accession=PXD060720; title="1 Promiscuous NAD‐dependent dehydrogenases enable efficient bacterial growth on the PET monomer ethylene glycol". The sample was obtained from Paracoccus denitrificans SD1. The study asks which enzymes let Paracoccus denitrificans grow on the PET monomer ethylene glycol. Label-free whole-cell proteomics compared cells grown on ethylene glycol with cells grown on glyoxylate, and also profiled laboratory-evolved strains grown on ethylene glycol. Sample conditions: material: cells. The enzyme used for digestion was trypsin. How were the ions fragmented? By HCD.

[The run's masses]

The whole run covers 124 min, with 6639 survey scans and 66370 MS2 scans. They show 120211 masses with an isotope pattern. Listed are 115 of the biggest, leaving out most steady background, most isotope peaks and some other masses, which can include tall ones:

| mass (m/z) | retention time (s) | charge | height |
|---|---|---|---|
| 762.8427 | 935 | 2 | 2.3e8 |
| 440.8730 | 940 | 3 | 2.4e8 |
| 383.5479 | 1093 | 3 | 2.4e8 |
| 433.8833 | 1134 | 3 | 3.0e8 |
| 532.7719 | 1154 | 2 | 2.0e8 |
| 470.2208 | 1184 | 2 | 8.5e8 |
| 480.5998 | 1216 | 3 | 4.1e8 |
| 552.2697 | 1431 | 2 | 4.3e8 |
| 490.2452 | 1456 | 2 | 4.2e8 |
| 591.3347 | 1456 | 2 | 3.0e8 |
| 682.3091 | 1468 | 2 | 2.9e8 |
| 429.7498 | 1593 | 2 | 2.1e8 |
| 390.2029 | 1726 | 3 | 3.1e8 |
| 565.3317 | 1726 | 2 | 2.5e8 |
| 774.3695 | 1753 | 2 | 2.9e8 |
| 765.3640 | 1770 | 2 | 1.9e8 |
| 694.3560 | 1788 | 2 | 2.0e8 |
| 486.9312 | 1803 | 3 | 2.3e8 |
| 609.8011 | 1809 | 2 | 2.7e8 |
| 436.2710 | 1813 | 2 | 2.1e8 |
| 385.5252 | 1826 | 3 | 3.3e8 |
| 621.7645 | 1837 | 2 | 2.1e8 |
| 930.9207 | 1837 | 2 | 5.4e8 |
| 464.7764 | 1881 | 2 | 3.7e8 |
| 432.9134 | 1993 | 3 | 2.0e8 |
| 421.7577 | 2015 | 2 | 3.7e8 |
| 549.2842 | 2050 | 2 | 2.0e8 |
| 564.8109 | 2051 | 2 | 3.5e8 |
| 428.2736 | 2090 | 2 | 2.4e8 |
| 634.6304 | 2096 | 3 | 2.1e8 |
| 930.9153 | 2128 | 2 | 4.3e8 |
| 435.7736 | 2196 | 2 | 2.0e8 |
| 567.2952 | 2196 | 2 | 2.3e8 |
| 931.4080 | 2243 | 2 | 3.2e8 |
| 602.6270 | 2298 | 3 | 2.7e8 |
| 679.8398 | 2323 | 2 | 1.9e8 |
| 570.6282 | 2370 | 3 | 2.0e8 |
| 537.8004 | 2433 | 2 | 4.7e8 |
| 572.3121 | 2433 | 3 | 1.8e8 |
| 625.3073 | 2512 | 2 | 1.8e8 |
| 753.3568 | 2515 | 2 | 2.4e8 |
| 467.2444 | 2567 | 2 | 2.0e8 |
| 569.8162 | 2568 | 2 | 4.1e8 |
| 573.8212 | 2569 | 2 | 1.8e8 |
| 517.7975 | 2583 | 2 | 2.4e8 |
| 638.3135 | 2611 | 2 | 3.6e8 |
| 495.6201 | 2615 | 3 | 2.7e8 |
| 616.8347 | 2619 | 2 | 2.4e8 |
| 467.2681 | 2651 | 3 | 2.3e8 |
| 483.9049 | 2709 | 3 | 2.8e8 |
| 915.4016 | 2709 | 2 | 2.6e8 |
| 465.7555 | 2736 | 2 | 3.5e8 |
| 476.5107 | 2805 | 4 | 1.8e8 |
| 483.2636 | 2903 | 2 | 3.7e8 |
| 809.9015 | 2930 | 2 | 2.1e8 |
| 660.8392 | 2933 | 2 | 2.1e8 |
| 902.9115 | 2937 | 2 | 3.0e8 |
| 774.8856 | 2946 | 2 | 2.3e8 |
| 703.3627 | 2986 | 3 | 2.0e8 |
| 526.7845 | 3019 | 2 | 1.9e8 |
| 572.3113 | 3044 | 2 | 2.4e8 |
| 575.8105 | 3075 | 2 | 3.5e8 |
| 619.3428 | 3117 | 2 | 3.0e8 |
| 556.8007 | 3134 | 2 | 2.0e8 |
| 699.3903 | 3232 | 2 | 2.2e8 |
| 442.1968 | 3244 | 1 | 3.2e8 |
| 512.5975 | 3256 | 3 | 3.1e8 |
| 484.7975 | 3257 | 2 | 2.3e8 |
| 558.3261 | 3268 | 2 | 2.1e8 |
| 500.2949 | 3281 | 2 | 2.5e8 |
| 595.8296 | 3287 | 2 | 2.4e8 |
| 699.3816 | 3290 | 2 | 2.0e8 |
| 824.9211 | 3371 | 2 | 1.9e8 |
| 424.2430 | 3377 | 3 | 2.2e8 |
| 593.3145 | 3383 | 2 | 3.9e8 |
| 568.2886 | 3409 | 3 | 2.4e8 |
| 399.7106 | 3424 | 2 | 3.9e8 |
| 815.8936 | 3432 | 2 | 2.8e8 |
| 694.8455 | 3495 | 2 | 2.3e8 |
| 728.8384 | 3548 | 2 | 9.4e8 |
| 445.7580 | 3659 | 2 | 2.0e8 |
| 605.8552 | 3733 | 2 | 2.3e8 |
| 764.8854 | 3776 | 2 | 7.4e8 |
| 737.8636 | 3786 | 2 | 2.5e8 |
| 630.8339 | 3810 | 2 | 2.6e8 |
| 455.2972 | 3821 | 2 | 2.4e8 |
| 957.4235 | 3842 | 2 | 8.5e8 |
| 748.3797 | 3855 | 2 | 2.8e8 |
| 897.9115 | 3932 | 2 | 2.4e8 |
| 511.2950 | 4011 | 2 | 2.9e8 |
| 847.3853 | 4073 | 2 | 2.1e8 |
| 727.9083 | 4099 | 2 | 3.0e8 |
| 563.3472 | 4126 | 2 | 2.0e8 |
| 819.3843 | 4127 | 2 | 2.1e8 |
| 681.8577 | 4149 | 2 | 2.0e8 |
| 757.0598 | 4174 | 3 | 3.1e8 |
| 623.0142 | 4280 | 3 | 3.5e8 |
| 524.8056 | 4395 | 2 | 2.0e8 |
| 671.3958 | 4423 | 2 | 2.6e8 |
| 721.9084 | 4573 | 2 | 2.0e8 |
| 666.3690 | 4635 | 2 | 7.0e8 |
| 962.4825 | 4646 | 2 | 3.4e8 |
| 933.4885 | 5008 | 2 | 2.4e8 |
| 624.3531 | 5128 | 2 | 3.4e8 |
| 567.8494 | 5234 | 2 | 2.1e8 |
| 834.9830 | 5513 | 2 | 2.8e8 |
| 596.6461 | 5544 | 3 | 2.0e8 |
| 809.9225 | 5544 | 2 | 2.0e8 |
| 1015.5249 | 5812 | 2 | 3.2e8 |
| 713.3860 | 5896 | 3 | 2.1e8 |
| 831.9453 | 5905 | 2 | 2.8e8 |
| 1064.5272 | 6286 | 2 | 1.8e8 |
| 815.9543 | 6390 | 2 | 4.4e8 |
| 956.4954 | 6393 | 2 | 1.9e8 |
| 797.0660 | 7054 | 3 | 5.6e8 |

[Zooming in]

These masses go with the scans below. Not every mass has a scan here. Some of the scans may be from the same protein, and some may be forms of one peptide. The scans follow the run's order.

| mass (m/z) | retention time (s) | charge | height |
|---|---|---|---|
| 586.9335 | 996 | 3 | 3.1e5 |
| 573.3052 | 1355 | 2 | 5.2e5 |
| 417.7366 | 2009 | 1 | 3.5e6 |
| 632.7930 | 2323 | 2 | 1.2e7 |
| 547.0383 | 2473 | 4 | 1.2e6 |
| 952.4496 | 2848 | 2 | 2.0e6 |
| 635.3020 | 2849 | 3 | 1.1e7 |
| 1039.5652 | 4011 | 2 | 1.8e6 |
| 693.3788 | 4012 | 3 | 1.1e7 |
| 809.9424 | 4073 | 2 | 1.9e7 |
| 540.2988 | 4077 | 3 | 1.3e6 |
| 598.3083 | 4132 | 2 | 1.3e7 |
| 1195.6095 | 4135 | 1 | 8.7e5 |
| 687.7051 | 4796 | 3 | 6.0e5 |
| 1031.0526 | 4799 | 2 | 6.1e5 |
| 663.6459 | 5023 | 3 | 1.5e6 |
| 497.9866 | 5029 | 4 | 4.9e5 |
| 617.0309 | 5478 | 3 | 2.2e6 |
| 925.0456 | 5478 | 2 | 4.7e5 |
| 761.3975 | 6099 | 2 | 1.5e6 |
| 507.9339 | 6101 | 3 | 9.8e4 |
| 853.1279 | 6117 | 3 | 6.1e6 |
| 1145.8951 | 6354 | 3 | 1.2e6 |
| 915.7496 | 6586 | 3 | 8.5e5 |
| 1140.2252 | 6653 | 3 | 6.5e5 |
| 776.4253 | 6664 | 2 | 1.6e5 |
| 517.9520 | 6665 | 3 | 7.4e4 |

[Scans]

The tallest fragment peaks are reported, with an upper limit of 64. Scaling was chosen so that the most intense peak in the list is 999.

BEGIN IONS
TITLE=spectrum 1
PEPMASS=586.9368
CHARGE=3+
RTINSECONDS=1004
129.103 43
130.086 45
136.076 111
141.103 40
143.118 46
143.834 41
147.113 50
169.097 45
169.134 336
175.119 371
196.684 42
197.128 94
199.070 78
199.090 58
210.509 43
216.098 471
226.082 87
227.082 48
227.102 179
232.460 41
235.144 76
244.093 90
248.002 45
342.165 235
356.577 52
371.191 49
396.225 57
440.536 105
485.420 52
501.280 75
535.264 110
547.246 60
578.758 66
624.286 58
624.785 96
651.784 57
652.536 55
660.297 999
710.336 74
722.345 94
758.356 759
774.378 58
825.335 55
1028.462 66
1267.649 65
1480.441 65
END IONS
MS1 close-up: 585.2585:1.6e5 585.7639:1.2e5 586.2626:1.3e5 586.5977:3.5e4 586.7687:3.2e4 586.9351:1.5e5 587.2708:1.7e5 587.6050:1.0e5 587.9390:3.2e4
Candidate peptides: unassigned

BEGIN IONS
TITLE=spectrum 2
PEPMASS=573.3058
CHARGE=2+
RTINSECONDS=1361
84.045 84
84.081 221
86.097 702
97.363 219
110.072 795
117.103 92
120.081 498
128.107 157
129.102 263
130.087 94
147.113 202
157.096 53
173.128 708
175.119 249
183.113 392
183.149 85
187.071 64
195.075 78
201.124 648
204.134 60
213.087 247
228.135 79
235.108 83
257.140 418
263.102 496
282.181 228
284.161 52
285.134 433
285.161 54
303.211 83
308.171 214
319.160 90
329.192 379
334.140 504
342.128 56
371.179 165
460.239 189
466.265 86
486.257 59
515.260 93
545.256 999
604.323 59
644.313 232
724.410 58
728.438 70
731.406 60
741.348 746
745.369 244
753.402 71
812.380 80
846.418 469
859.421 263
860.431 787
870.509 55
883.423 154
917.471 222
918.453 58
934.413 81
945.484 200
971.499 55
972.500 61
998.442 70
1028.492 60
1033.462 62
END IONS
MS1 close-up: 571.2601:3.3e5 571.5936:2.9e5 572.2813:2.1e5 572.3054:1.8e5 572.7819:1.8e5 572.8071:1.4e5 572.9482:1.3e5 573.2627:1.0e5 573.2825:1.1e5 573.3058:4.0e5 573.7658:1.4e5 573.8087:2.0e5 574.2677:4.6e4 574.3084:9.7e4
Candidate peptides: {"VTVTTVPEDGK": 0.99}
Assignments: immonium E-H2O = 84.045, immonium K-NH3 = 84.081, y1-H2O+ = 129.102, y1-NH3+ = 130.087, y1+ = 147.113, a2+ = 173.128, b2-H2O+ = 183.113, b2+ = 201.124, y2+ = 204.134, b3-H2O+ = 282.181, y3+ = 319.160, internal PED = 342.128, y10-NH3++ = 515.260, y5+ = 545.256, y7+ = 745.369, y8+ = 846.418, y9+ = 945.484
Likely also present: FDAAPEADGPR (2+), giving y1+ = 175.119, b2+ = 263.102, y3+ = 329.192, b3+ = 334.140, y7+ = 741.348, y9+ = 883.423

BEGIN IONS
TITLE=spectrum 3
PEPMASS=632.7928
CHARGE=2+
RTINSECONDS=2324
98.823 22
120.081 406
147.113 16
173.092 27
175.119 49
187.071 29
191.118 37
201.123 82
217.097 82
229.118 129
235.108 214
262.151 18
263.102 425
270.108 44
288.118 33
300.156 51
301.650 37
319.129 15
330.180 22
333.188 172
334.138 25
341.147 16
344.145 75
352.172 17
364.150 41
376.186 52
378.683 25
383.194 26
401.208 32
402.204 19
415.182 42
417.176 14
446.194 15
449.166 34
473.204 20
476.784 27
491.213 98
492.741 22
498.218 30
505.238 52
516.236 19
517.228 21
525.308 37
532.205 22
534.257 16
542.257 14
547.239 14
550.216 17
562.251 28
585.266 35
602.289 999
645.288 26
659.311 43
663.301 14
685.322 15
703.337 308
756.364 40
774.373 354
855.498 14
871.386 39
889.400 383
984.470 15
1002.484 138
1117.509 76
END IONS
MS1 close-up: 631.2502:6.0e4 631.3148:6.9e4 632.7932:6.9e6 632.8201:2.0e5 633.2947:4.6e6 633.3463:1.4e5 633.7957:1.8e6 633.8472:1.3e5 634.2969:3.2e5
Candidate peptides: {"FDLDATPGDASR": 0.99}
Assignments: immonium F = 120.081, internal AT = 173.092, y1+ = 175.119, internal DA = 187.071, internal DL-CO = 201.123, internal DL = 229.118, a2+ = 235.108, y2+ = 262.151, b2+ = 263.102, internal PGD = 270.108, internal DAT = 288.118, internal LDA = 300.156, y6++ = 301.650, y3+ = 333.188, internal PGDA = 341.147, internal DLD = 344.145, y7++ = 352.172, b3+ = 376.186, y8-H2O++ = 378.683, internal DLDA = 415.182, b4-H2O+ = 473.204, b4+ = 491.213, y10-H2O++ = 492.741, y5+ = 505.238, a5+ = 534.257, b5+ = 562.251, y6-NH3+ = 585.266, y6+ = 602.289, b6-H2O+ = 645.288, b6+ = 663.301, y7-H2O+ = 685.322, y7+ = 703.337, y8-H2O+ = 756.364, y8+ = 774.373, y9-H2O+ = 871.386, y9+ = 889.400, y10-H2O+ = 984.470, y10+ = 1002.484, y11+ = 1117.509

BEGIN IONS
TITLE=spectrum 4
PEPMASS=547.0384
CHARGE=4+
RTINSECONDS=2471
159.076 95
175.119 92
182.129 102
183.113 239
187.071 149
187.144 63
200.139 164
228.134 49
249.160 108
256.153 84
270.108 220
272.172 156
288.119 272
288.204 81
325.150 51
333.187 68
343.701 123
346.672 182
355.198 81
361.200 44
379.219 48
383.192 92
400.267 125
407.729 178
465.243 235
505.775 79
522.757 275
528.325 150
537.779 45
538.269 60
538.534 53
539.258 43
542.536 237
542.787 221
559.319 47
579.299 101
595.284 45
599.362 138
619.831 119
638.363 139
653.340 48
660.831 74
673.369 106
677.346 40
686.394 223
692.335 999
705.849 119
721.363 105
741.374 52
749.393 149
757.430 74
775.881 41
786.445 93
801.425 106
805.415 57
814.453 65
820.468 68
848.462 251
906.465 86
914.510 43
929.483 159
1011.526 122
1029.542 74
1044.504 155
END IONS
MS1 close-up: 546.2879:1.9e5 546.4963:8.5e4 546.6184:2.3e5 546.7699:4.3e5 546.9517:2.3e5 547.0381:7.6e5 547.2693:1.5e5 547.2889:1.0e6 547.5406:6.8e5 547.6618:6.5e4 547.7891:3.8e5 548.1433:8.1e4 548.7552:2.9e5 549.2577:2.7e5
Candidate peptides: no reliable match

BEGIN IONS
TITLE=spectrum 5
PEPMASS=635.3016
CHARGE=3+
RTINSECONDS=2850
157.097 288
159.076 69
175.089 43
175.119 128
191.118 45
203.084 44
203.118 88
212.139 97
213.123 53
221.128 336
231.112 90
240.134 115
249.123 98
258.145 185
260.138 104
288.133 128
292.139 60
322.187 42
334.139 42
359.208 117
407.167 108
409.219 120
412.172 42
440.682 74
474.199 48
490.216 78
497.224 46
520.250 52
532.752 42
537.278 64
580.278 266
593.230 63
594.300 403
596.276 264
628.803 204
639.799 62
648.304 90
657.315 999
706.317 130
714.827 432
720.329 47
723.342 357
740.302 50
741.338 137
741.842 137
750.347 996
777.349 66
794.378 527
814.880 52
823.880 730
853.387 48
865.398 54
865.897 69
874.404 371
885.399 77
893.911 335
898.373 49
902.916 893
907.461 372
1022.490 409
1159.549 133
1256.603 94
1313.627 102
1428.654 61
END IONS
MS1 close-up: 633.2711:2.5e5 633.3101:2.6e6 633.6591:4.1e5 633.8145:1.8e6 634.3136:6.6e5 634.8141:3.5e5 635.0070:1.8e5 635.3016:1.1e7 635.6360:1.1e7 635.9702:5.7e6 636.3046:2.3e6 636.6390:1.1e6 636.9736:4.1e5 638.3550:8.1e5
Candidate peptides: {"VGTFADGPHDLAEGQSFR": 0.99}
Assignments: b2+ = 157.097, internal GT = 159.076, y1+ = 175.119, internal TF-CO = 221.128, internal TF-H2O = 231.112, b3-H2O+ = 240.134, internal TF = 249.123, b3+ = 258.145, y4-H2O++ = 260.138, internal GPH = 292.139, y2+ = 322.187, internal FAD = 334.139, internal DGPH = 407.167, y3+ = 409.219, b10-H2O++ = 490.216, y4-NH3+ = 520.250, y4+ = 537.278, y10++ = 580.278, y5+ = 594.300, y11++ = 628.803, b7+ = 648.304, y12++ = 657.315, y6-NH3+ = 706.317, y13++ = 714.827, y6+ = 723.342, y14-H2O++ = 741.338, y14-H2O++ 13C = 741.842, y14++ = 750.347, y7-NH3+ = 777.349, y7+ = 794.378, y15-H2O++ = 814.880, y15++ = 823.880, b17++ = 865.398, y16-NH3++ = 865.897, y16++ = 874.404, y17-H2O++ = 893.911, y17++ = 902.916, y8+ = 907.461, y9+ = 1022.490, y10+ = 1159.549, y11+ = 1256.603, y12+ = 1313.627, y13+ = 1428.654

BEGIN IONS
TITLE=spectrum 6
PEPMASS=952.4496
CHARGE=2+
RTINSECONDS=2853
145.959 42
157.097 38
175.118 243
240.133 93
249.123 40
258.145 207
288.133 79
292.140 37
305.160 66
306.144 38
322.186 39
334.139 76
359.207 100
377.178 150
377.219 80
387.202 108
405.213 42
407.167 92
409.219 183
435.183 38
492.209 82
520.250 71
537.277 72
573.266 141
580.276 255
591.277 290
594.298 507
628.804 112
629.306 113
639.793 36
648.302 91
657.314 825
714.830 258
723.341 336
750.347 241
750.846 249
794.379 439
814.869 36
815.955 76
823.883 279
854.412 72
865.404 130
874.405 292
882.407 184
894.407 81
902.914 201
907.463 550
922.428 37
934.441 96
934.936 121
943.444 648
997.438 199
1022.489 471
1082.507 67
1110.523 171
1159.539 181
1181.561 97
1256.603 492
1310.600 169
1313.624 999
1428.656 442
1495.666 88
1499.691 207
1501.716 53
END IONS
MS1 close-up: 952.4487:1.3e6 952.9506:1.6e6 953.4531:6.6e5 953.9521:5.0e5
Same neutral mass as scan 5, in a different charge state and at about the same time. Shared peaks include that scan's y12+, y12++, y13+, y13++, y14++, y15++, y16++ and y17++.
Candidate peptides: {"VGTFADGPHDLAEGQSFR": 0.99}
Assignments: b2+ = 157.097, y1+ = 175.118, b3-H2O+ = 240.133, internal TF = 249.123, b3+ = 258.145, internal GTF-H2O = 288.133, internal GPH = 292.140, y2-NH3+ = 305.160, internal GTF = 306.144, y2+ = 322.186, internal FAD = 334.139, a4+ = 377.219, b4-H2O+ = 387.202, b4+ = 405.213, internal DGPH = 407.167, y3+ = 409.219, y4-NH3+ = 520.250, y4+ = 537.277, b6-H2O+ = 573.266, y10++ = 580.276, b6+ = 591.277, y5+ = 594.298, y11++ = 628.804, y11++ 13C = 629.306, b7+ = 648.302, y12++ = 657.314, y13++ = 714.830, y6+ = 723.341, y14++ = 750.347, y14++ 13C = 750.846, y7+ = 794.379, y15-H2O++ = 814.869, y15++ = 823.883, a9+ = 854.412, y16++ = 874.405, b9+ = 882.407, y17-NH3++ = 894.407, y17++ = 902.914, y8+ = 907.463, prec-H2O++ = 943.444, b10+ = 997.438, y9+ = 1022.489, b11+ = 1110.523, y10+ = 1159.539, b12+ = 1181.561, y11+ = 1256.603, b13+ = 1310.600, y12+ = 1313.624, y13+ = 1428.656, b15+ = 1495.666, y14+ = 1499.691

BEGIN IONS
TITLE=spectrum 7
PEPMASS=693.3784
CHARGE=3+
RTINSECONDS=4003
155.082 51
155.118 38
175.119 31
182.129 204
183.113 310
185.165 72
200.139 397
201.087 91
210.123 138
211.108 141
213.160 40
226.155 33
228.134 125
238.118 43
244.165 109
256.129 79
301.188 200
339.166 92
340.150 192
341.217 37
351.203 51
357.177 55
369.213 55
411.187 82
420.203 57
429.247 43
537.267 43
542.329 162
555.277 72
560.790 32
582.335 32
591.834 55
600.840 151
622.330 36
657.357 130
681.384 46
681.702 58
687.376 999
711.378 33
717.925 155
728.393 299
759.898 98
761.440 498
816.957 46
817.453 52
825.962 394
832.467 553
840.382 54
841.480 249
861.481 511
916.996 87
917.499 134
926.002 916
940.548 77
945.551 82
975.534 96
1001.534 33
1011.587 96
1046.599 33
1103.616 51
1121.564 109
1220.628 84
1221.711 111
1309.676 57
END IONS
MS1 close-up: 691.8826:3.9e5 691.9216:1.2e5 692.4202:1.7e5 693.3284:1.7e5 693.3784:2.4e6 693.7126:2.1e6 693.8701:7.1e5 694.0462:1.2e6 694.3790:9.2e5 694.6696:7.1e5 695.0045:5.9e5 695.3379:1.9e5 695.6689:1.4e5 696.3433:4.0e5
Candidate peptides: {"QVEAESGRPIAVLADLQGPK": 0.99}
Assignments: internal GP = 155.082, internal VL-CO = 185.165, a2+ = 200.139, internal EA = 201.087, b2-H2O+ = 210.123, b2-NH3+ = 211.108, internal VL = 213.160, y2-H2O+ = 226.155, b2+ = 228.134, y2+ = 244.165, y3+ = 301.188, b3-H2O+ = 339.166, b3-NH3+ = 340.150, b3+ = 357.177, b4-NH3+ = 411.187, b8-H2O++ = 420.203, y4+ = 429.247, y5+ = 542.329, b11-H2O++ = 560.790, y6+ = 657.357, prec-H2O+++ = 687.376, y14++ = 717.925, y7+ = 728.393, b15-H2O++ = 759.898, y15++ = 761.440, y16-H2O++ = 816.957, y16-NH3++ = 817.453, y16++ = 825.962, b8-NH3+ = 840.382, y8+ = 841.480, y17++ = 861.481, y18-H2O++ = 916.996, y18-H2O++ 13C = 917.499, y18++ = 926.002, y9+ = 940.548, y19++ = 975.534, y10+ = 1011.587, b11-NH3+ = 1121.564, b12-NH3+ = 1220.628, y12+ = 1221.711

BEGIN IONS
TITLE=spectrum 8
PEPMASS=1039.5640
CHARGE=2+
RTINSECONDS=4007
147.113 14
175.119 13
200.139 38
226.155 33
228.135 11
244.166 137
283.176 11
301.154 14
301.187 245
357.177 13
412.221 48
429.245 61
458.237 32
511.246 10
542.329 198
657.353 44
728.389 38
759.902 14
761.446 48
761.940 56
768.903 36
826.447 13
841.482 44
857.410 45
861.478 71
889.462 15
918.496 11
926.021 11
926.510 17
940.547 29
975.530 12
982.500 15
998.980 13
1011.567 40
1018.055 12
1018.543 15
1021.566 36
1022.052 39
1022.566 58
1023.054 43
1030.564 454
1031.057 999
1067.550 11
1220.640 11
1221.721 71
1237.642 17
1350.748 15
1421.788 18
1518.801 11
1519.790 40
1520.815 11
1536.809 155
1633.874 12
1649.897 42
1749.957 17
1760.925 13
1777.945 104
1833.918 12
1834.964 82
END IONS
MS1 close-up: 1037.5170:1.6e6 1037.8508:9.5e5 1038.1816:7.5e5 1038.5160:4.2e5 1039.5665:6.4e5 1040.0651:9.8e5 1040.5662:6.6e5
Same neutral mass as scan 7, at another charge and at about the same time. Shared peaks include scan 7's y8+, y9+, y10+, y12+, y15++, y17++, y18++ and y19++.
Candidate peptides: {"QVEAESGRPIAVLADLQGPK": 0.99}
Assignments: y1+ = 147.113, a2+ = 200.139, y2-H2O+ = 226.155, b2+ = 228.135, y2+ = 244.166, y3-H2O+ = 283.176, y3+ = 301.187, b3+ = 357.177, y4-NH3+ = 412.221, y4+ = 429.245, y5+ = 542.329, y6+ = 657.353, y7+ = 728.389, b15-H2O++ = 759.902, y15++ = 761.446, b15++ = 768.903, y8+ = 841.482, b8+ = 857.410, y17++ = 861.478, b17++ = 889.462, y18++ = 926.021, y9+ = 940.547, y19++ = 975.530, y10+ = 1011.567, prec-H2O++ = 1030.564, prec-NH3++ = 1031.057, b10+ = 1067.550, b12-NH3+ = 1220.640, y12+ = 1221.721, b12+ = 1237.642, b13+ = 1350.748, b14+ = 1421.788, b15-H2O+ = 1518.801, b15-NH3+ = 1519.790, b15+ = 1536.809, y16-NH3+ = 1633.874, b16+ = 1649.897, a17+ = 1749.957, b17-NH3+ = 1760.925, b17+ = 1777.945, b18+ = 1834.964

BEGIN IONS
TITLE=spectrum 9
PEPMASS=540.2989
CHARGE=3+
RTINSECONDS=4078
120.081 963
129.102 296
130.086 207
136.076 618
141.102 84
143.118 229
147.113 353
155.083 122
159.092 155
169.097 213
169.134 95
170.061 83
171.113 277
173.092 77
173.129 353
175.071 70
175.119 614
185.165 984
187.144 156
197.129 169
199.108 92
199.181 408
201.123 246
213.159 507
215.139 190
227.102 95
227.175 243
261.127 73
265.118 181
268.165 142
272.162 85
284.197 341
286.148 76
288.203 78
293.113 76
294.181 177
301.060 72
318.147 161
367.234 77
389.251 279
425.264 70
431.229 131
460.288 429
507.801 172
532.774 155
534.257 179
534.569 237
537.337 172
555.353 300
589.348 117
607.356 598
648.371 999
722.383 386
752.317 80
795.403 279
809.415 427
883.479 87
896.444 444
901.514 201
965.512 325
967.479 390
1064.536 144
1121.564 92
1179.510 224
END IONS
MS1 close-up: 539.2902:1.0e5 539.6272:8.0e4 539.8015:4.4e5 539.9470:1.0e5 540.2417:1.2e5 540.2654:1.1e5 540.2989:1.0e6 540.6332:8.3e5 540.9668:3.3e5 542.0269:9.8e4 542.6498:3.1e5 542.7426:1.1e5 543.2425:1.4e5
Candidate peptides: {"IVATLGPASSDFATIR": 0.99}
Assignments: immonium F = 120.081, internal PA-CO = 141.102, internal VA-CO = 143.118, internal GP = 155.083, internal PA = 169.097, internal VA = 171.113, internal AT = 173.092, internal SS = 175.071, y1+ = 175.119, a2+ = 185.165, internal TL-CO = 187.144, internal TL-H2O = 197.129, b2+ = 213.159, internal TL = 215.139, internal LGP = 268.165, internal VAT = 272.162, b3+ = 284.197, y2+ = 288.203, b4-H2O+ = 367.234, y3+ = 389.251, y4+ = 460.288, y10++ = 532.774, b6-H2O+ = 537.337, b6+ = 555.353, y5-H2O+ = 589.348, y5+ = 607.356, y6+ = 722.383, y7+ = 809.415, y8+ = 896.444, y9+ = 967.479, y10+ = 1064.536, y11+ = 1121.564

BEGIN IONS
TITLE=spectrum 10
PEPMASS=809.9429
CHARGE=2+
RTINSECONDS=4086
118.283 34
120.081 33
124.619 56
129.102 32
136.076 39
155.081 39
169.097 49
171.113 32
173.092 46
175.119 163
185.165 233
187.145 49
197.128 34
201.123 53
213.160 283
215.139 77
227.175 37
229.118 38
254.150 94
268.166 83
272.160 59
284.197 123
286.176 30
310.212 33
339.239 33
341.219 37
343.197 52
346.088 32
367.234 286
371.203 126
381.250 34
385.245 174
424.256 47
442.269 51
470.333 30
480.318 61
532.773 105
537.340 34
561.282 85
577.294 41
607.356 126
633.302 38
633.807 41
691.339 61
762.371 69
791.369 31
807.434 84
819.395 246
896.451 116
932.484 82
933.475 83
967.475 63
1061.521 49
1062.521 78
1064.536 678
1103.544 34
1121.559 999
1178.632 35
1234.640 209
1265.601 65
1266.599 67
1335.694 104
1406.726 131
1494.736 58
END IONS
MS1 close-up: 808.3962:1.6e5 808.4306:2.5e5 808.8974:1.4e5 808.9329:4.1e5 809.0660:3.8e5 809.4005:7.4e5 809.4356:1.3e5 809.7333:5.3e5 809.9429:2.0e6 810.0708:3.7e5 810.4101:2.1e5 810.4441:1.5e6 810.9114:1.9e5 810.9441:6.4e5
Same neutral mass as scan 9, at another charge and at about the same time. Shared peaks include scan 9's b3+, y1+, y5+, y8+, y9+, y10+, y10++ and y11+.
Candidate peptides: {"IVATLGPASSDFATIR": 0.99}
Assignments: immonium F = 120.081, internal GP = 155.081, internal PA = 169.097, internal VA = 171.113, internal AT = 173.092, y1+ = 175.119, a2+ = 185.165, internal TL-CO = 187.145, internal TL-H2O = 197.128, b2+ = 213.160, internal TL = 215.139, internal VAT-H2O = 254.150, internal LGP = 268.166, internal VAT = 272.160, b3+ = 284.197, internal ATL = 286.176, internal ATLG = 343.197, b4-H2O+ = 367.234, b4+ = 385.245, b5-H2O+ = 480.318, y10++ = 532.773, b6-H2O+ = 537.340, y11++ = 561.282, y5+ = 607.356, y8+ = 896.451, y9+ = 967.475, y10+ = 1064.536, y11-H2O+ = 1103.544, y11+ = 1121.559, y12+ = 1234.640, y13+ = 1335.694, y14+ = 1406.726

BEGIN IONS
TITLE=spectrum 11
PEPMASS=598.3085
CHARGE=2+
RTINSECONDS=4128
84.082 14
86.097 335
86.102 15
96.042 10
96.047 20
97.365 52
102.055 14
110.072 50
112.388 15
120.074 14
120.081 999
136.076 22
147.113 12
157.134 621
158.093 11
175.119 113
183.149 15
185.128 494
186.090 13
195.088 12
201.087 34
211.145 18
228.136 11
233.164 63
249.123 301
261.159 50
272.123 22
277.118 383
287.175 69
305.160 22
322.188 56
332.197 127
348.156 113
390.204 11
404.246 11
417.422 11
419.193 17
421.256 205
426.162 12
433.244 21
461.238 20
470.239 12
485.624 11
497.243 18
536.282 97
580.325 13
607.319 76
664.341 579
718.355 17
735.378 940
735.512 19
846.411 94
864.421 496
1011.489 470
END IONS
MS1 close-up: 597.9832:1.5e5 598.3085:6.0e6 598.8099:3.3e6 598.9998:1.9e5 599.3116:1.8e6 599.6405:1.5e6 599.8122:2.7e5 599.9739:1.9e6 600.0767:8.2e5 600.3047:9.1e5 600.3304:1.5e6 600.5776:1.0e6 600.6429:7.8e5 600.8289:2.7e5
Candidate peptides: {"ALFEAGADVFR": 0.99}
Assignments: immonium L/I = 86.097, immonium E = 102.055, immonium F = 120.081, a2+ = 157.134, y1-NH3+ = 158.093, y1+ = 175.119, b2+ = 185.128, internal EA = 201.087, internal LF-CO = 233.164, internal FE-CO = 249.123, internal LF = 261.159, internal FE = 277.118, y2-NH3+ = 305.160, y2+ = 322.188, b3+ = 332.197, internal FEA = 348.156, internal LFE = 390.204, y3+ = 421.256, a4+ = 433.244, b4+ = 461.238, y9-H2O++ = 497.243, y4+ = 536.282, y5+ = 607.319, y6+ = 664.341, y7-NH3+ = 718.355, y7+ = 735.378, y8-H2O+ = 846.411, y8+ = 864.421, y9+ = 1011.489

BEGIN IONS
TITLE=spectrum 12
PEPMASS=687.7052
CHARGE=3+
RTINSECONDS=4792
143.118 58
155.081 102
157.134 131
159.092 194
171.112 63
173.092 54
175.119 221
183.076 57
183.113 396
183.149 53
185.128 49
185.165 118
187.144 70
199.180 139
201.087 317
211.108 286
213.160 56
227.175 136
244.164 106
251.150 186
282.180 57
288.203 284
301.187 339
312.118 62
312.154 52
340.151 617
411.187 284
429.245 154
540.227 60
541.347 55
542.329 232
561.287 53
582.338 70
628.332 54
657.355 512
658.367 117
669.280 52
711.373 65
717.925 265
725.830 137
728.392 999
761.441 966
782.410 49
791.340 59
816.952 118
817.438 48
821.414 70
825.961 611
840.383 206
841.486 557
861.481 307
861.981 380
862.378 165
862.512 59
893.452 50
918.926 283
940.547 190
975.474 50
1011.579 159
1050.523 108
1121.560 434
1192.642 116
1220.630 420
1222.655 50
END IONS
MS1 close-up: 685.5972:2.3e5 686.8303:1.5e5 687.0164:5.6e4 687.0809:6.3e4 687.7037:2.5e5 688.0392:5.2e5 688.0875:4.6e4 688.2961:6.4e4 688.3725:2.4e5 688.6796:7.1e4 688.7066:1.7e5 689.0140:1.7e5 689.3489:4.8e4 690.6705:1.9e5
Compared with scan 7, this peptide measures about 17.02 Da lighter. Recurring here: that scan's y6+, y7+, y9+, y10+, y14++, y15++, y16++ and y17++. Shifted by that mass: scan 7's b2+ to 211.108, b3+ to 340.151.
Candidate peptides: {"[Gln->pyro-Glu]-QVEAESGRPIAVLADLQGPK": 0.99}
Assignments: internal AV-CO = 143.118, internal GP = 155.081, internal IA-CO = 157.134, internal AV = 171.112, internal EA-CO = 173.092, internal EA-H2O = 183.076, a2+ = 183.113, internal IA = 185.128, internal VL-CO = 185.165, internal EA = 201.087, b2+ = 211.108, internal VL = 213.160, y2+ = 244.164, internal PIA = 282.180, y3+ = 301.187, a3+ = 312.154, b3+ = 340.151, b4+ = 411.187, y4+ = 429.245, b5+ = 540.227, y5+ = 542.329, b11++ = 561.287, y6+ = 657.355, y7-NH3+ = 711.373, y14++ = 717.925, y7+ = 728.392, y15++ = 761.441, y16-H2O++ = 816.952, y16++ = 825.961, b8+ = 840.383, y17++ = 861.481, y17++ 13C = 861.981, y9+ = 940.547, y10+ = 1011.579, b10+ = 1050.523, b11+ = 1121.560, b12+ = 1220.630

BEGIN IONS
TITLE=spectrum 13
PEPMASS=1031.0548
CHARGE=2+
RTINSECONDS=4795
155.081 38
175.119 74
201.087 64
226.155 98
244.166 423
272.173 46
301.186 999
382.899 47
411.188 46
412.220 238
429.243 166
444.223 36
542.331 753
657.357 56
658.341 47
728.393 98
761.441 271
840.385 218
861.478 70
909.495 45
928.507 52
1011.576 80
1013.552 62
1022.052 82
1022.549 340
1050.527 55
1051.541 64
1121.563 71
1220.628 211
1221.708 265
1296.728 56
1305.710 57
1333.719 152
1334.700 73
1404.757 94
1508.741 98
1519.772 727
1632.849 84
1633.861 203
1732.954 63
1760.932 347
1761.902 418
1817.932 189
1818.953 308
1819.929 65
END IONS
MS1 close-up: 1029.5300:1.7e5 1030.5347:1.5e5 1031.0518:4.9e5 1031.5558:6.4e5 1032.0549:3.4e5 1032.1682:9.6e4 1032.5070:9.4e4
The same neutral mass as scan 12, at another charge and at about the same time. Recurring here: that scan's y3+, y4+, y5+, y6+, y7+, y10+, y15++ and y17++.
Candidate peptides: {"[Gln->pyro-Glu]-QVEAESGRPIAVLADLQGPK": 0.99}
Assignments: internal GP = 155.081, internal EA = 201.087, y2-H2O+ = 226.155, y2+ = 244.166, y3+ = 301.186, b4+ = 411.188, y4-NH3+ = 412.220, y4+ = 429.243, y5+ = 542.331, y6+ = 657.357, b13-H2O++ = 658.341, y7+ = 728.393, y15++ = 761.441, b8+ = 840.385, y17++ = 861.478, y10+ = 1011.576, prec-H2O++ = 1022.052, prec-NH3++ = 1022.549, b10+ = 1050.527, b11+ = 1121.563, b12+ = 1220.628, y12+ = 1221.708, a13+ = 1305.710, b13+ = 1333.719, b14+ = 1404.757, b15+ = 1519.772, b16+ = 1632.849, y16-NH3+ = 1633.861, b17+ = 1760.932, b18+ = 1817.932

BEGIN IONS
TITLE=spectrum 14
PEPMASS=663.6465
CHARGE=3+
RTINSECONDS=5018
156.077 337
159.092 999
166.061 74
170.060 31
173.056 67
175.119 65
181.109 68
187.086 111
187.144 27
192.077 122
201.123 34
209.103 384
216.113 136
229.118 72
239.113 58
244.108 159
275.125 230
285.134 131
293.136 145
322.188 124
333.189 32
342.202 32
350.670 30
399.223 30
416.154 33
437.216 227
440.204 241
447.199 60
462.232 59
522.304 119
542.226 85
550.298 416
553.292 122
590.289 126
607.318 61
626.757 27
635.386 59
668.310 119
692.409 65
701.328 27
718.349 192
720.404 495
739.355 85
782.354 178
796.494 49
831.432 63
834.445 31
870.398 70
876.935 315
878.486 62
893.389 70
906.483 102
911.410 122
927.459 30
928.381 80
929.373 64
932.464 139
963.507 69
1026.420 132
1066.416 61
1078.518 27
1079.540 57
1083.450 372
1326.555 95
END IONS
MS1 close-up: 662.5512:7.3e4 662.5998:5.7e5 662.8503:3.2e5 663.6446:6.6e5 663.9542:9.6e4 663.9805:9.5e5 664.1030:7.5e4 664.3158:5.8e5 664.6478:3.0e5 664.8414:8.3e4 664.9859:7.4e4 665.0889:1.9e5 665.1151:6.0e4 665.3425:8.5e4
Candidate peptides: {"AHLDLLGWGDENDIFHH": 0.99}
Assignments: y1+ = 156.077, immonium W = 159.092, internal GD = 173.056, a2+ = 181.109, internal LD-CO = 201.123, b2+ = 209.103, internal GW-CO = 216.113, internal LD = 229.118, internal GW = 244.108, y2-H2O+ = 275.125, internal FH = 285.134, y2+ = 293.136, b3+ = 322.188, internal LDL = 342.202, internal DLLG = 399.223, internal GWGD = 416.154, b4+ = 437.216, y3+ = 440.204, y7-H2O++ = 447.199, a5+ = 522.304, y9++ = 542.226, b5+ = 550.298, y4+ = 553.292, y10-NH3++ = 626.757, y5+ = 668.310, a7+ = 692.409, b7+ = 720.404, y6+ = 782.354, a8+ = 878.486, y7-H2O+ = 893.389, b8+ = 906.483, y7+ = 911.410, b9+ = 963.507, y8+ = 1026.420, y9-NH3+ = 1066.416, b10+ = 1078.518, y9+ = 1083.450, y11+ = 1326.555

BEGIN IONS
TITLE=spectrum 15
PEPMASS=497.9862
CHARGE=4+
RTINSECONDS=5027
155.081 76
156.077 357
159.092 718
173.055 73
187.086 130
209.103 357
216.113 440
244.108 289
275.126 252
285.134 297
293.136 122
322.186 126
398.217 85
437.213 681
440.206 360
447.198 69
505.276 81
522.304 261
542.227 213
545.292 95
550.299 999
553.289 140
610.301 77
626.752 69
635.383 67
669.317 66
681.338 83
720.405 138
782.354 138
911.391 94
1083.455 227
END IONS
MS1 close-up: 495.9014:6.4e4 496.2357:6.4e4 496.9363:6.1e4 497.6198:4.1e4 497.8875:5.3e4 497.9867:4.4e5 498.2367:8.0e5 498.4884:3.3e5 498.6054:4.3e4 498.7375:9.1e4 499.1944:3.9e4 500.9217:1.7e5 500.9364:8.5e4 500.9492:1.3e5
The same neutral mass as scan 14, at another charge and at about the same time. Shared peaks include scan 14's y1+, y2+, y3+, y4+, y6+, y7+, y9+ and y9++.
Candidate peptides: {"AHLDLLGWGDENDIFHH": 0.99}
Assignments: y1+ = 156.077, immonium W = 159.092, internal GD = 173.055, b2+ = 209.103, internal GW-CO = 216.113, internal GW = 244.108, y2-H2O+ = 275.126, internal FH = 285.134, y2+ = 293.136, b3+ = 322.186, internal IFH = 398.217, b4+ = 437.213, y3+ = 440.206, y7-H2O++ = 447.198, a5+ = 522.304, y9++ = 542.227, b5+ = 550.299, y4+ = 553.289, y10-NH3++ = 626.752, b7+ = 720.405, y6+ = 782.354, y7+ = 911.391, y9+ = 1083.455

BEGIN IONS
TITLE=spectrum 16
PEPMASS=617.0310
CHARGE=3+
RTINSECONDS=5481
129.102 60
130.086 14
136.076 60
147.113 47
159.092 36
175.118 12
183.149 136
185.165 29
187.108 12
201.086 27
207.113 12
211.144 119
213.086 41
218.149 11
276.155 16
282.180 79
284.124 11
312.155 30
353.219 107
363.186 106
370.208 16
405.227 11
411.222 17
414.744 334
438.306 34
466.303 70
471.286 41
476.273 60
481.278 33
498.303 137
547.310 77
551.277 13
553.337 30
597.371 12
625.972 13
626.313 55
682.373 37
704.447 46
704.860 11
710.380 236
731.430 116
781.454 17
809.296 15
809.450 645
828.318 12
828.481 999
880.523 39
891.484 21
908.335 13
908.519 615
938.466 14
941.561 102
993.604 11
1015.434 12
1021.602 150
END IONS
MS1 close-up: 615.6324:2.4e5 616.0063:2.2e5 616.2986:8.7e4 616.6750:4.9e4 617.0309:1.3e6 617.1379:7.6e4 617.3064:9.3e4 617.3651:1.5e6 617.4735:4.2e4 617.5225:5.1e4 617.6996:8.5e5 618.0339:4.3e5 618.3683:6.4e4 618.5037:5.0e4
Candidate peptides: {"KGVNVPDVVLPLAALSEK": 0.99}
Assignments: y1-H2O+ = 129.102, y1-NH3+ = 130.086, y1+ = 147.113, internal LP-CO = 183.149, internal LP = 211.144, internal PD = 213.086, y2+ = 276.155, internal PLA = 282.180, internal VPD = 312.155, internal PLAA = 353.219, y3+ = 363.186, internal GVNV = 370.208, b8++ = 405.227, internal VPDV = 411.222, y8++ = 414.744, internal PLAAL = 466.303, y9++ = 471.286, y4+ = 476.273, b5-NH3+ = 481.278, b5+ = 498.303, y5+ = 547.310, internal PLAALS = 553.337, b7+ = 710.380, y7+ = 731.430, a8+ = 781.454, b8+ = 809.450, y8+ = 828.481, a9+ = 880.523, b9-NH3+ = 891.484, b9+ = 908.519, y9+ = 941.561, a10+ = 993.604, b10+ = 1021.602

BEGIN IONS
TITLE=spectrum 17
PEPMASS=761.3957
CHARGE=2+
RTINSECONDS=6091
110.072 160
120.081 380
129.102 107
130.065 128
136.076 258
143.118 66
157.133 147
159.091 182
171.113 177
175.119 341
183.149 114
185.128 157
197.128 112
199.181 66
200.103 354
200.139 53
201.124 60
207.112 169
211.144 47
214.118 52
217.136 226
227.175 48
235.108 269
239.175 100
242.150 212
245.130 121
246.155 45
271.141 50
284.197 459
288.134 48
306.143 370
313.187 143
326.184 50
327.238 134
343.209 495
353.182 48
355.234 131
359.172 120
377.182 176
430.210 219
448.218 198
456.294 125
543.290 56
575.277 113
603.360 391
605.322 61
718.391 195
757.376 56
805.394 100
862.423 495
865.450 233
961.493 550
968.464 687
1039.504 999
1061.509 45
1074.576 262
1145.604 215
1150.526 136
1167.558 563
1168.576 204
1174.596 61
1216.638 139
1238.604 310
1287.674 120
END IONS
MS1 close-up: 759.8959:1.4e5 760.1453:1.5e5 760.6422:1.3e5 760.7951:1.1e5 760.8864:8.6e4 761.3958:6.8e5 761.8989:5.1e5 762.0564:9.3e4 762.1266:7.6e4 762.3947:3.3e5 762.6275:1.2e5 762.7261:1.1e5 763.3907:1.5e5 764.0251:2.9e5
Candidate peptides: {"LGLAQACFDFLPAR": 0.90}
Assignments: immonium F = 120.081, a2+ = 143.118, internal LA-CO = 157.133, b2+ = 171.113, y1+ = 175.119, internal LP-CO = 183.149, internal LA = 185.128, internal AQ = 200.103, internal LP = 211.144, internal GLA = 242.150, y2+ = 246.155, internal AQA = 271.141, b3+ = 284.197, internal LAQ = 313.187, y3-NH3+ = 326.184, a4+ = 327.238, y3+ = 343.209, b4+ = 355.234, y4+ = 456.294, y10-H2O++ = 575.277, y5+ = 603.360, y6+ = 718.391, y7+ = 865.450, y8+ = 968.464, y9+ = 1039.504, y10-NH3+ = 1150.526, y10+ = 1167.558, y11+ = 1238.604
Likely also present: SFAAAIVGAEWIMR (2+), giving b2+ = 235.108, b3+ = 306.143, b4+ = 377.182, b5+ = 448.218, y4+ = 605.322, y7+ = 862.423, y8+ = 961.493, y9+ = 1074.576, b12+ = 1216.638

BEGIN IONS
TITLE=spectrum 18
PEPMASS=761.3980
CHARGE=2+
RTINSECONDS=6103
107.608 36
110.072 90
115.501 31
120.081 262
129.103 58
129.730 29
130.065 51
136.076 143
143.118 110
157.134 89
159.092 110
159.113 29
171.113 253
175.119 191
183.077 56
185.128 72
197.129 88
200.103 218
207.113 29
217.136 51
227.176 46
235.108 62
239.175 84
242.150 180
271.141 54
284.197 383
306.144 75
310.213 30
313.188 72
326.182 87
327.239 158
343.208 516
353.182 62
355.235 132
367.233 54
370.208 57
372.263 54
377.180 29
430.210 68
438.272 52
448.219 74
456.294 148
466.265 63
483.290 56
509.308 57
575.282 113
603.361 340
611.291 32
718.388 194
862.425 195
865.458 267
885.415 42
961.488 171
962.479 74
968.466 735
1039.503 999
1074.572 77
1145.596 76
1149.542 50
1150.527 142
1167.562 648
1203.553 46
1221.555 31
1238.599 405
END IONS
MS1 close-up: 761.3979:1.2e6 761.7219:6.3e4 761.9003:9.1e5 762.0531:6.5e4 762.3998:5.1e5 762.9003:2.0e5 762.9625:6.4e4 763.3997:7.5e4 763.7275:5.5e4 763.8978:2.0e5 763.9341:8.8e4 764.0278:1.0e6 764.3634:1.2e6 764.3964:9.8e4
Same precursor as scan 17 and at about the same time. Shared peaks include scan 17's y4+, y5+, y6+, y7+, y8+, y9+, y10+ and y11+.
Candidate peptides: {"LGLAQACFDFLPAR": 0.90}
Assignments: immonium F = 120.081, a2+ = 143.118, internal LA-CO = 157.134, b2+ = 171.113, y1+ = 175.119, internal LA = 185.128, internal AQ = 200.103, internal GLA = 242.150, internal AQA = 271.141, b3+ = 284.197, internal LAQ = 313.188, y3-NH3+ = 326.182, a4+ = 327.239, y3+ = 343.208, b4+ = 355.235, internal GLAQ = 370.208, y4+ = 456.294, b5-NH3+ = 466.265, b5+ = 483.290, y10-H2O++ = 575.282, y5+ = 603.361, y11-NH3++ = 611.291, y6+ = 718.388, y7+ = 865.458, y8+ = 968.466, y9+ = 1039.503, y10-H2O+ = 1149.542, y10-NH3+ = 1150.527, y10+ = 1167.562, y11+ = 1238.599
Likely also present: SFAAAIVGAEWIMR (2+), giving b2+ = 235.108, b3+ = 306.144, b4+ = 377.180, b5+ = 448.219, y7+ = 862.425, y8+ = 961.488, y9+ = 1074.572

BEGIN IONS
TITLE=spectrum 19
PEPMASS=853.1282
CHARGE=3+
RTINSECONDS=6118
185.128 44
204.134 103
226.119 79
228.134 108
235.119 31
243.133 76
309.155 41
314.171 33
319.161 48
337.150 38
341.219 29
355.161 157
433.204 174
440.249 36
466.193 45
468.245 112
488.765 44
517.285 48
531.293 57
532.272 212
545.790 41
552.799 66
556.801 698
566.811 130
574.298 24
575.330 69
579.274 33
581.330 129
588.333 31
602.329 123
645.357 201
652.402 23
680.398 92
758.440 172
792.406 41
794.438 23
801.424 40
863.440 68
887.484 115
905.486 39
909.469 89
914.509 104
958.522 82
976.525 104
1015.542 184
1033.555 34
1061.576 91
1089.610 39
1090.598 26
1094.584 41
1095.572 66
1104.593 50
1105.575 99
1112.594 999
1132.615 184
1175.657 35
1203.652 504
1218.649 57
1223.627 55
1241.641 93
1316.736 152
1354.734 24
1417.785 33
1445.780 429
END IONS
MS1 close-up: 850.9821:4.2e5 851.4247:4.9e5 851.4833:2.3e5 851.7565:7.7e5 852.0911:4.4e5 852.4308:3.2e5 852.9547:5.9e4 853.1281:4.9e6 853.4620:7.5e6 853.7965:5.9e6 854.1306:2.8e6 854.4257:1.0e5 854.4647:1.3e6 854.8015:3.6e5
Candidate peptides: {"VQLPHPEIFAALEPGAELLVNDGK": 0.99}
Assignments: internal AL = 185.128, y2+ = 204.134, internal PGA = 226.119, b2+ = 228.134, internal PH = 235.119, internal EI = 243.133, internal ALE = 314.171, y3+ = 319.161, b3+ = 341.219, internal EPGA = 355.161, y4+ = 433.204, internal PGAEL = 468.245, b9++ = 531.293, y5+ = 532.272, y11++ = 556.801, b10++ = 566.811, internal PHPEI = 574.298, b5+ = 575.330, internal PGAELL = 581.330, b11++ = 602.329, y6+ = 645.357, y7+ = 758.440, b7+ = 801.424, y8+ = 887.484, b8+ = 914.509, y9+ = 958.522, y10+ = 1015.542, b9+ = 1061.576, y11-H2O+ = 1094.584, y11-NH3+ = 1095.572, y11+ = 1112.594, b10+ = 1132.615, a11+ = 1175.657, b11+ = 1203.652, y12-H2O+ = 1223.627, y12+ = 1241.641, b12+ = 1316.736, a13+ = 1417.785, b13+ = 1445.780

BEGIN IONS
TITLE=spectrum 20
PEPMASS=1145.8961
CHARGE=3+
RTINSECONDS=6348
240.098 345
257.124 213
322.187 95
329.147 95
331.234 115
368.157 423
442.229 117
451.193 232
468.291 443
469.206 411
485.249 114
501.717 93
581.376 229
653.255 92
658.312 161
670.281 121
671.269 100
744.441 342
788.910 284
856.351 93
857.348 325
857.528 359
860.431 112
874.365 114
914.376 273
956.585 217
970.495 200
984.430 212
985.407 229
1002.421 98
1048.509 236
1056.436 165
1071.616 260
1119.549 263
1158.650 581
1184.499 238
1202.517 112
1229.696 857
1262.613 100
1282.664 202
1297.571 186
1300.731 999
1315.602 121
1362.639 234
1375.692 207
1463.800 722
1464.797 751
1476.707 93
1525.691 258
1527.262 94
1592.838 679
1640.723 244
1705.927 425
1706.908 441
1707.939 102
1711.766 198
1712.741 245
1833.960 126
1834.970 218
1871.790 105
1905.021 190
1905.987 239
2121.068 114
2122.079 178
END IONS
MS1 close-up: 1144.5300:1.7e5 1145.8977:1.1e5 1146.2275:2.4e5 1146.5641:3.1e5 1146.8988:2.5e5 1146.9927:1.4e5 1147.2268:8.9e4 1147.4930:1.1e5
Candidate peptides: {"QQQTSDWGAAELSEAQLEYAASDVLYLHALK": 0.99}
Assignments: b2-NH3+ = 240.098, b2+ = 257.124, internal LHA = 322.187, internal EAQ = 329.147, y3+ = 331.234, b3-NH3+ = 368.157, internal EAQL = 442.229, y4+ = 468.291, b4-NH3+ = 469.206, internal YLHA = 485.249, y5+ = 581.376, b6-H2O+ = 670.281, b6-NH3+ = 671.269, y6+ = 744.441, b7-H2O+ = 856.351, b7-NH3+ = 857.348, y7+ = 857.528, b7+ = 874.365, b8-NH3+ = 914.376, y8+ = 956.585, b9-H2O+ = 984.430, b9-NH3+ = 985.407, b9+ = 1002.421, b10-NH3+ = 1056.436, y9+ = 1071.616, y10+ = 1158.650, b11-H2O+ = 1184.499, b11+ = 1202.517, y11+ = 1229.696, b12-H2O+ = 1297.571, y12+ = 1300.731, b12+ = 1315.602, y13+ = 1463.800, y13+ 13C = 1464.797, y14+ = 1592.838, y15+ = 1705.927, b16-H2O+ = 1712.741, y16+ = 1833.960, y16+ 13C = 1834.970, y17+ = 1905.021, y19+ = 2121.068, y19+ 13C = 2122.079

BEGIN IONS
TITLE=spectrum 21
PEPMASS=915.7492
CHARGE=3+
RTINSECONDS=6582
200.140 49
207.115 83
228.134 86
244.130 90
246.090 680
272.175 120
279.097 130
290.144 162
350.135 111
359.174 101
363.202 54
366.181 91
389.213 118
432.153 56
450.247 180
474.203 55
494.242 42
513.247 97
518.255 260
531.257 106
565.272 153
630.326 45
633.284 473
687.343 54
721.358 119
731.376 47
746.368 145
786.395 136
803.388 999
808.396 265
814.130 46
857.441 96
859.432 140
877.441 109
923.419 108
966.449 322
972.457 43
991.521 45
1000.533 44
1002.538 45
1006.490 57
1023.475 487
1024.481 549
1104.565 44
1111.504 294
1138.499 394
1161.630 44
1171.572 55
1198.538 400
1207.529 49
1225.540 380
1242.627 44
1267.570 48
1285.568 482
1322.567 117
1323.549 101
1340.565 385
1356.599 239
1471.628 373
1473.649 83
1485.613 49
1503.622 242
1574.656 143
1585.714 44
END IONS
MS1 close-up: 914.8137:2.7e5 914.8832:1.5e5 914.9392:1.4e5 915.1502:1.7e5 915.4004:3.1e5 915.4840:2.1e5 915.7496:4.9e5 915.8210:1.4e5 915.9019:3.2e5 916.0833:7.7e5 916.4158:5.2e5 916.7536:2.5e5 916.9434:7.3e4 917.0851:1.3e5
Candidate peptides: unknown

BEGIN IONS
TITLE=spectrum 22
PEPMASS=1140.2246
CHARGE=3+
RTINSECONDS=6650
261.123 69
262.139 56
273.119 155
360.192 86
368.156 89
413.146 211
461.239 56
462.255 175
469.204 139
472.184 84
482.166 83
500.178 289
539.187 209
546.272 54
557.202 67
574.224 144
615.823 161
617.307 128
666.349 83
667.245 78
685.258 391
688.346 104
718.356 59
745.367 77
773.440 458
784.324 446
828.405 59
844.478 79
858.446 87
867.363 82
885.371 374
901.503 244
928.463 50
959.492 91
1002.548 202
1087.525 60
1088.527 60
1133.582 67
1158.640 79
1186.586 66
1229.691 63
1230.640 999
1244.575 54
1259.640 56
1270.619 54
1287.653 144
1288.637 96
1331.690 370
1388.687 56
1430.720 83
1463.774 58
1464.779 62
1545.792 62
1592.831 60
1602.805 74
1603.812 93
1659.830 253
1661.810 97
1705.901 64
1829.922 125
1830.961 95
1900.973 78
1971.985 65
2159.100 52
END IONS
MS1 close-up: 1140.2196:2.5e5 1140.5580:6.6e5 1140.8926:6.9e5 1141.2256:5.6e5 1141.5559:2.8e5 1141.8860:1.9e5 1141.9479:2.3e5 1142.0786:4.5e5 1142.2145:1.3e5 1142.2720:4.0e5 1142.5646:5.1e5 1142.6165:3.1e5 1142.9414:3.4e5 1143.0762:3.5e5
Compared with scan 20, the neutral mass is about 17.01 Da lighter. Shared peaks include scan 20's y10+, y11+, y13+, y14+ and y15+.
Candidate peptides: {"[Gln->pyro-Glu]-QQQTSDWGAAELSEAQLEYAASDVLYLHALK": 0.60, "something else": 0.40}
Assignments: b3+ = 368.156, b4+ = 469.204, y10+ = 1158.640, y11+ = 1229.691, y13+ = 1463.774, y13+ 13C = 1464.779, y14+ = 1592.831, y15+ = 1705.901

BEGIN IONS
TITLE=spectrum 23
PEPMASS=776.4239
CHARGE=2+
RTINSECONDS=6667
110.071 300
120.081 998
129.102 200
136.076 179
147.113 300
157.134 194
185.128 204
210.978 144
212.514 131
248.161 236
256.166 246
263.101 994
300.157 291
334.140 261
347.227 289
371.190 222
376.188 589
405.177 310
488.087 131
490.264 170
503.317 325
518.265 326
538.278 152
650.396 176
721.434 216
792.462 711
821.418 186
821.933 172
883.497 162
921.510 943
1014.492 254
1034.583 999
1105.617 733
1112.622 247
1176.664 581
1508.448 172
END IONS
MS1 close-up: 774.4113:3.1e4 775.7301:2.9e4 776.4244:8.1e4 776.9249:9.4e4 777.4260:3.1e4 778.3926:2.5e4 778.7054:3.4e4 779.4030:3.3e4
Candidate peptides: {"FDIAALEAAFGVVTK": 0.99}
Assignments: immonium F = 120.081, y1-H2O+ = 129.102, y1+ = 147.113, internal IA-CO = 157.134, internal IA = 185.128, y2+ = 248.161, internal IAA = 256.166, b2+ = 263.101, internal DIA = 300.157, y3+ = 347.227, internal DIAA = 371.190, b3+ = 376.188, a5+ = 490.264, y5+ = 503.317, b5+ = 518.265, y6+ = 650.396, y7+ = 721.434, y8+ = 792.462, y9+ = 921.510, y10+ = 1034.583, y11+ = 1105.617, y12+ = 1176.664

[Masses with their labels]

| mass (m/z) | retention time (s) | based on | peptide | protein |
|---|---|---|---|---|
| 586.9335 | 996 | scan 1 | unknown | - |
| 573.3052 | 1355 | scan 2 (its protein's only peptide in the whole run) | VTVTTVPEDGK | Pden_2174 (rests on one peptide) |
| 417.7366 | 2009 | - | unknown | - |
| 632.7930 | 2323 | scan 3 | FDLDATPGDASR | Pyruvate kinase (A1B4C4) |
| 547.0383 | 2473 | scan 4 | unknown | - |
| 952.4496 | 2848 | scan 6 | VGTFADGPHDLAEGQSFR | Pyruvate kinase (A1B4C4) |
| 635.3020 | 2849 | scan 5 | VGTFADGPHDLAEGQSFR | Pyruvate kinase (A1B4C4) |
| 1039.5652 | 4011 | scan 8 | QVEAESGRPIAVLADLQGPK | Pyruvate kinase (A1B4C4) |
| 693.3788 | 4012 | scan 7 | QVEAESGRPIAVLADLQGPK | Pyruvate kinase (A1B4C4) |
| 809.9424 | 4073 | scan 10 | IVATLGPASSDFATIR | Pyruvate kinase (A1B4C4) |
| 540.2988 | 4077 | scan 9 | IVATLGPASSDFATIR | Pyruvate kinase (A1B4C4) |
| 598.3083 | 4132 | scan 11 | ALFEAGADVFR | Pyruvate kinase (A1B4C4) |
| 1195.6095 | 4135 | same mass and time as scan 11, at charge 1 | ALFEAGADVFR | Pyruvate kinase (A1B4C4) |
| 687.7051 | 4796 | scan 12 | [Gln->pyro-Glu]-QVEAESGRPIAVLADLQGPK | Pyruvate kinase (A1B4C4) |
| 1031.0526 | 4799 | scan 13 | [Gln->pyro-Glu]-QVEAESGRPIAVLADLQGPK | Pyruvate kinase (A1B4C4) |
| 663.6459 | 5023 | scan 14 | AHLDLLGWGDENDIFHH | 3'-5' exonuclease (A1B5A2) |
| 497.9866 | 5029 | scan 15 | AHLDLLGWGDENDIFHH | 3'-5' exonuclease (A1B5A2) |
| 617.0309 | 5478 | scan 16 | KGVNVPDVVLPLAALSEK | Pyruvate kinase (A1B4C4) |
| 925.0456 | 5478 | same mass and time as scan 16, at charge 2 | KGVNVPDVVLPLAALSEK | Pyruvate kinase (A1B4C4) |
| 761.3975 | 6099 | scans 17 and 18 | LGLAQACFDFLPAR | 3'-5' exonuclease (A1B5A2) |
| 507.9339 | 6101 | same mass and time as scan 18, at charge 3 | LGLAQACFDFLPAR | 3'-5' exonuclease (A1B5A2) |
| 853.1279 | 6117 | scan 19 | VQLPHPEIFAALEPGAELLVNDGK | Pyruvate kinase (A1B4C4) |
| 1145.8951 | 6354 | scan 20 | QQQTSDWGAAELSEAQLEYAASDVLYLHALK | 3'-5' exonuclease (A1B5A2) |
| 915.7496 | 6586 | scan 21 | unknown | - |
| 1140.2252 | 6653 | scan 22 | [Gln->pyro-Glu]-QQQTSDWGAAELSEAQLEYAASDVLYLHALK (uncertain) | 3'-5' exonuclease (A1B5A2), if the peptide is right |
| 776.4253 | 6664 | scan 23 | FDIAALEAAFGVVTK | 3'-5' exonuclease (A1B5A2) |
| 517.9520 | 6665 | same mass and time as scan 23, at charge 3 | FDIAALEAAFGVVTK | 3'-5' exonuclease (A1B5A2) |

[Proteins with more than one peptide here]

- Scans 3, 5, 6, 7, 8, 9, 10, 11, 12, 13, 16 and 19: 7 peptides of Pyruvate kinase (Pden_2276, A1B4C4). These scans cover residues 9-35, 55-74, 77-130 and 157-174 of its 481 residues.
- Scans 14, 15, 17, 18, 20 and 23: 4 peptides of 3'-5' exonuclease (Pden_2609, A1B5A2). These scans cover residues 81-95, 131-161 and 174-204 of its 204 residues. Scan 22 may belong here too.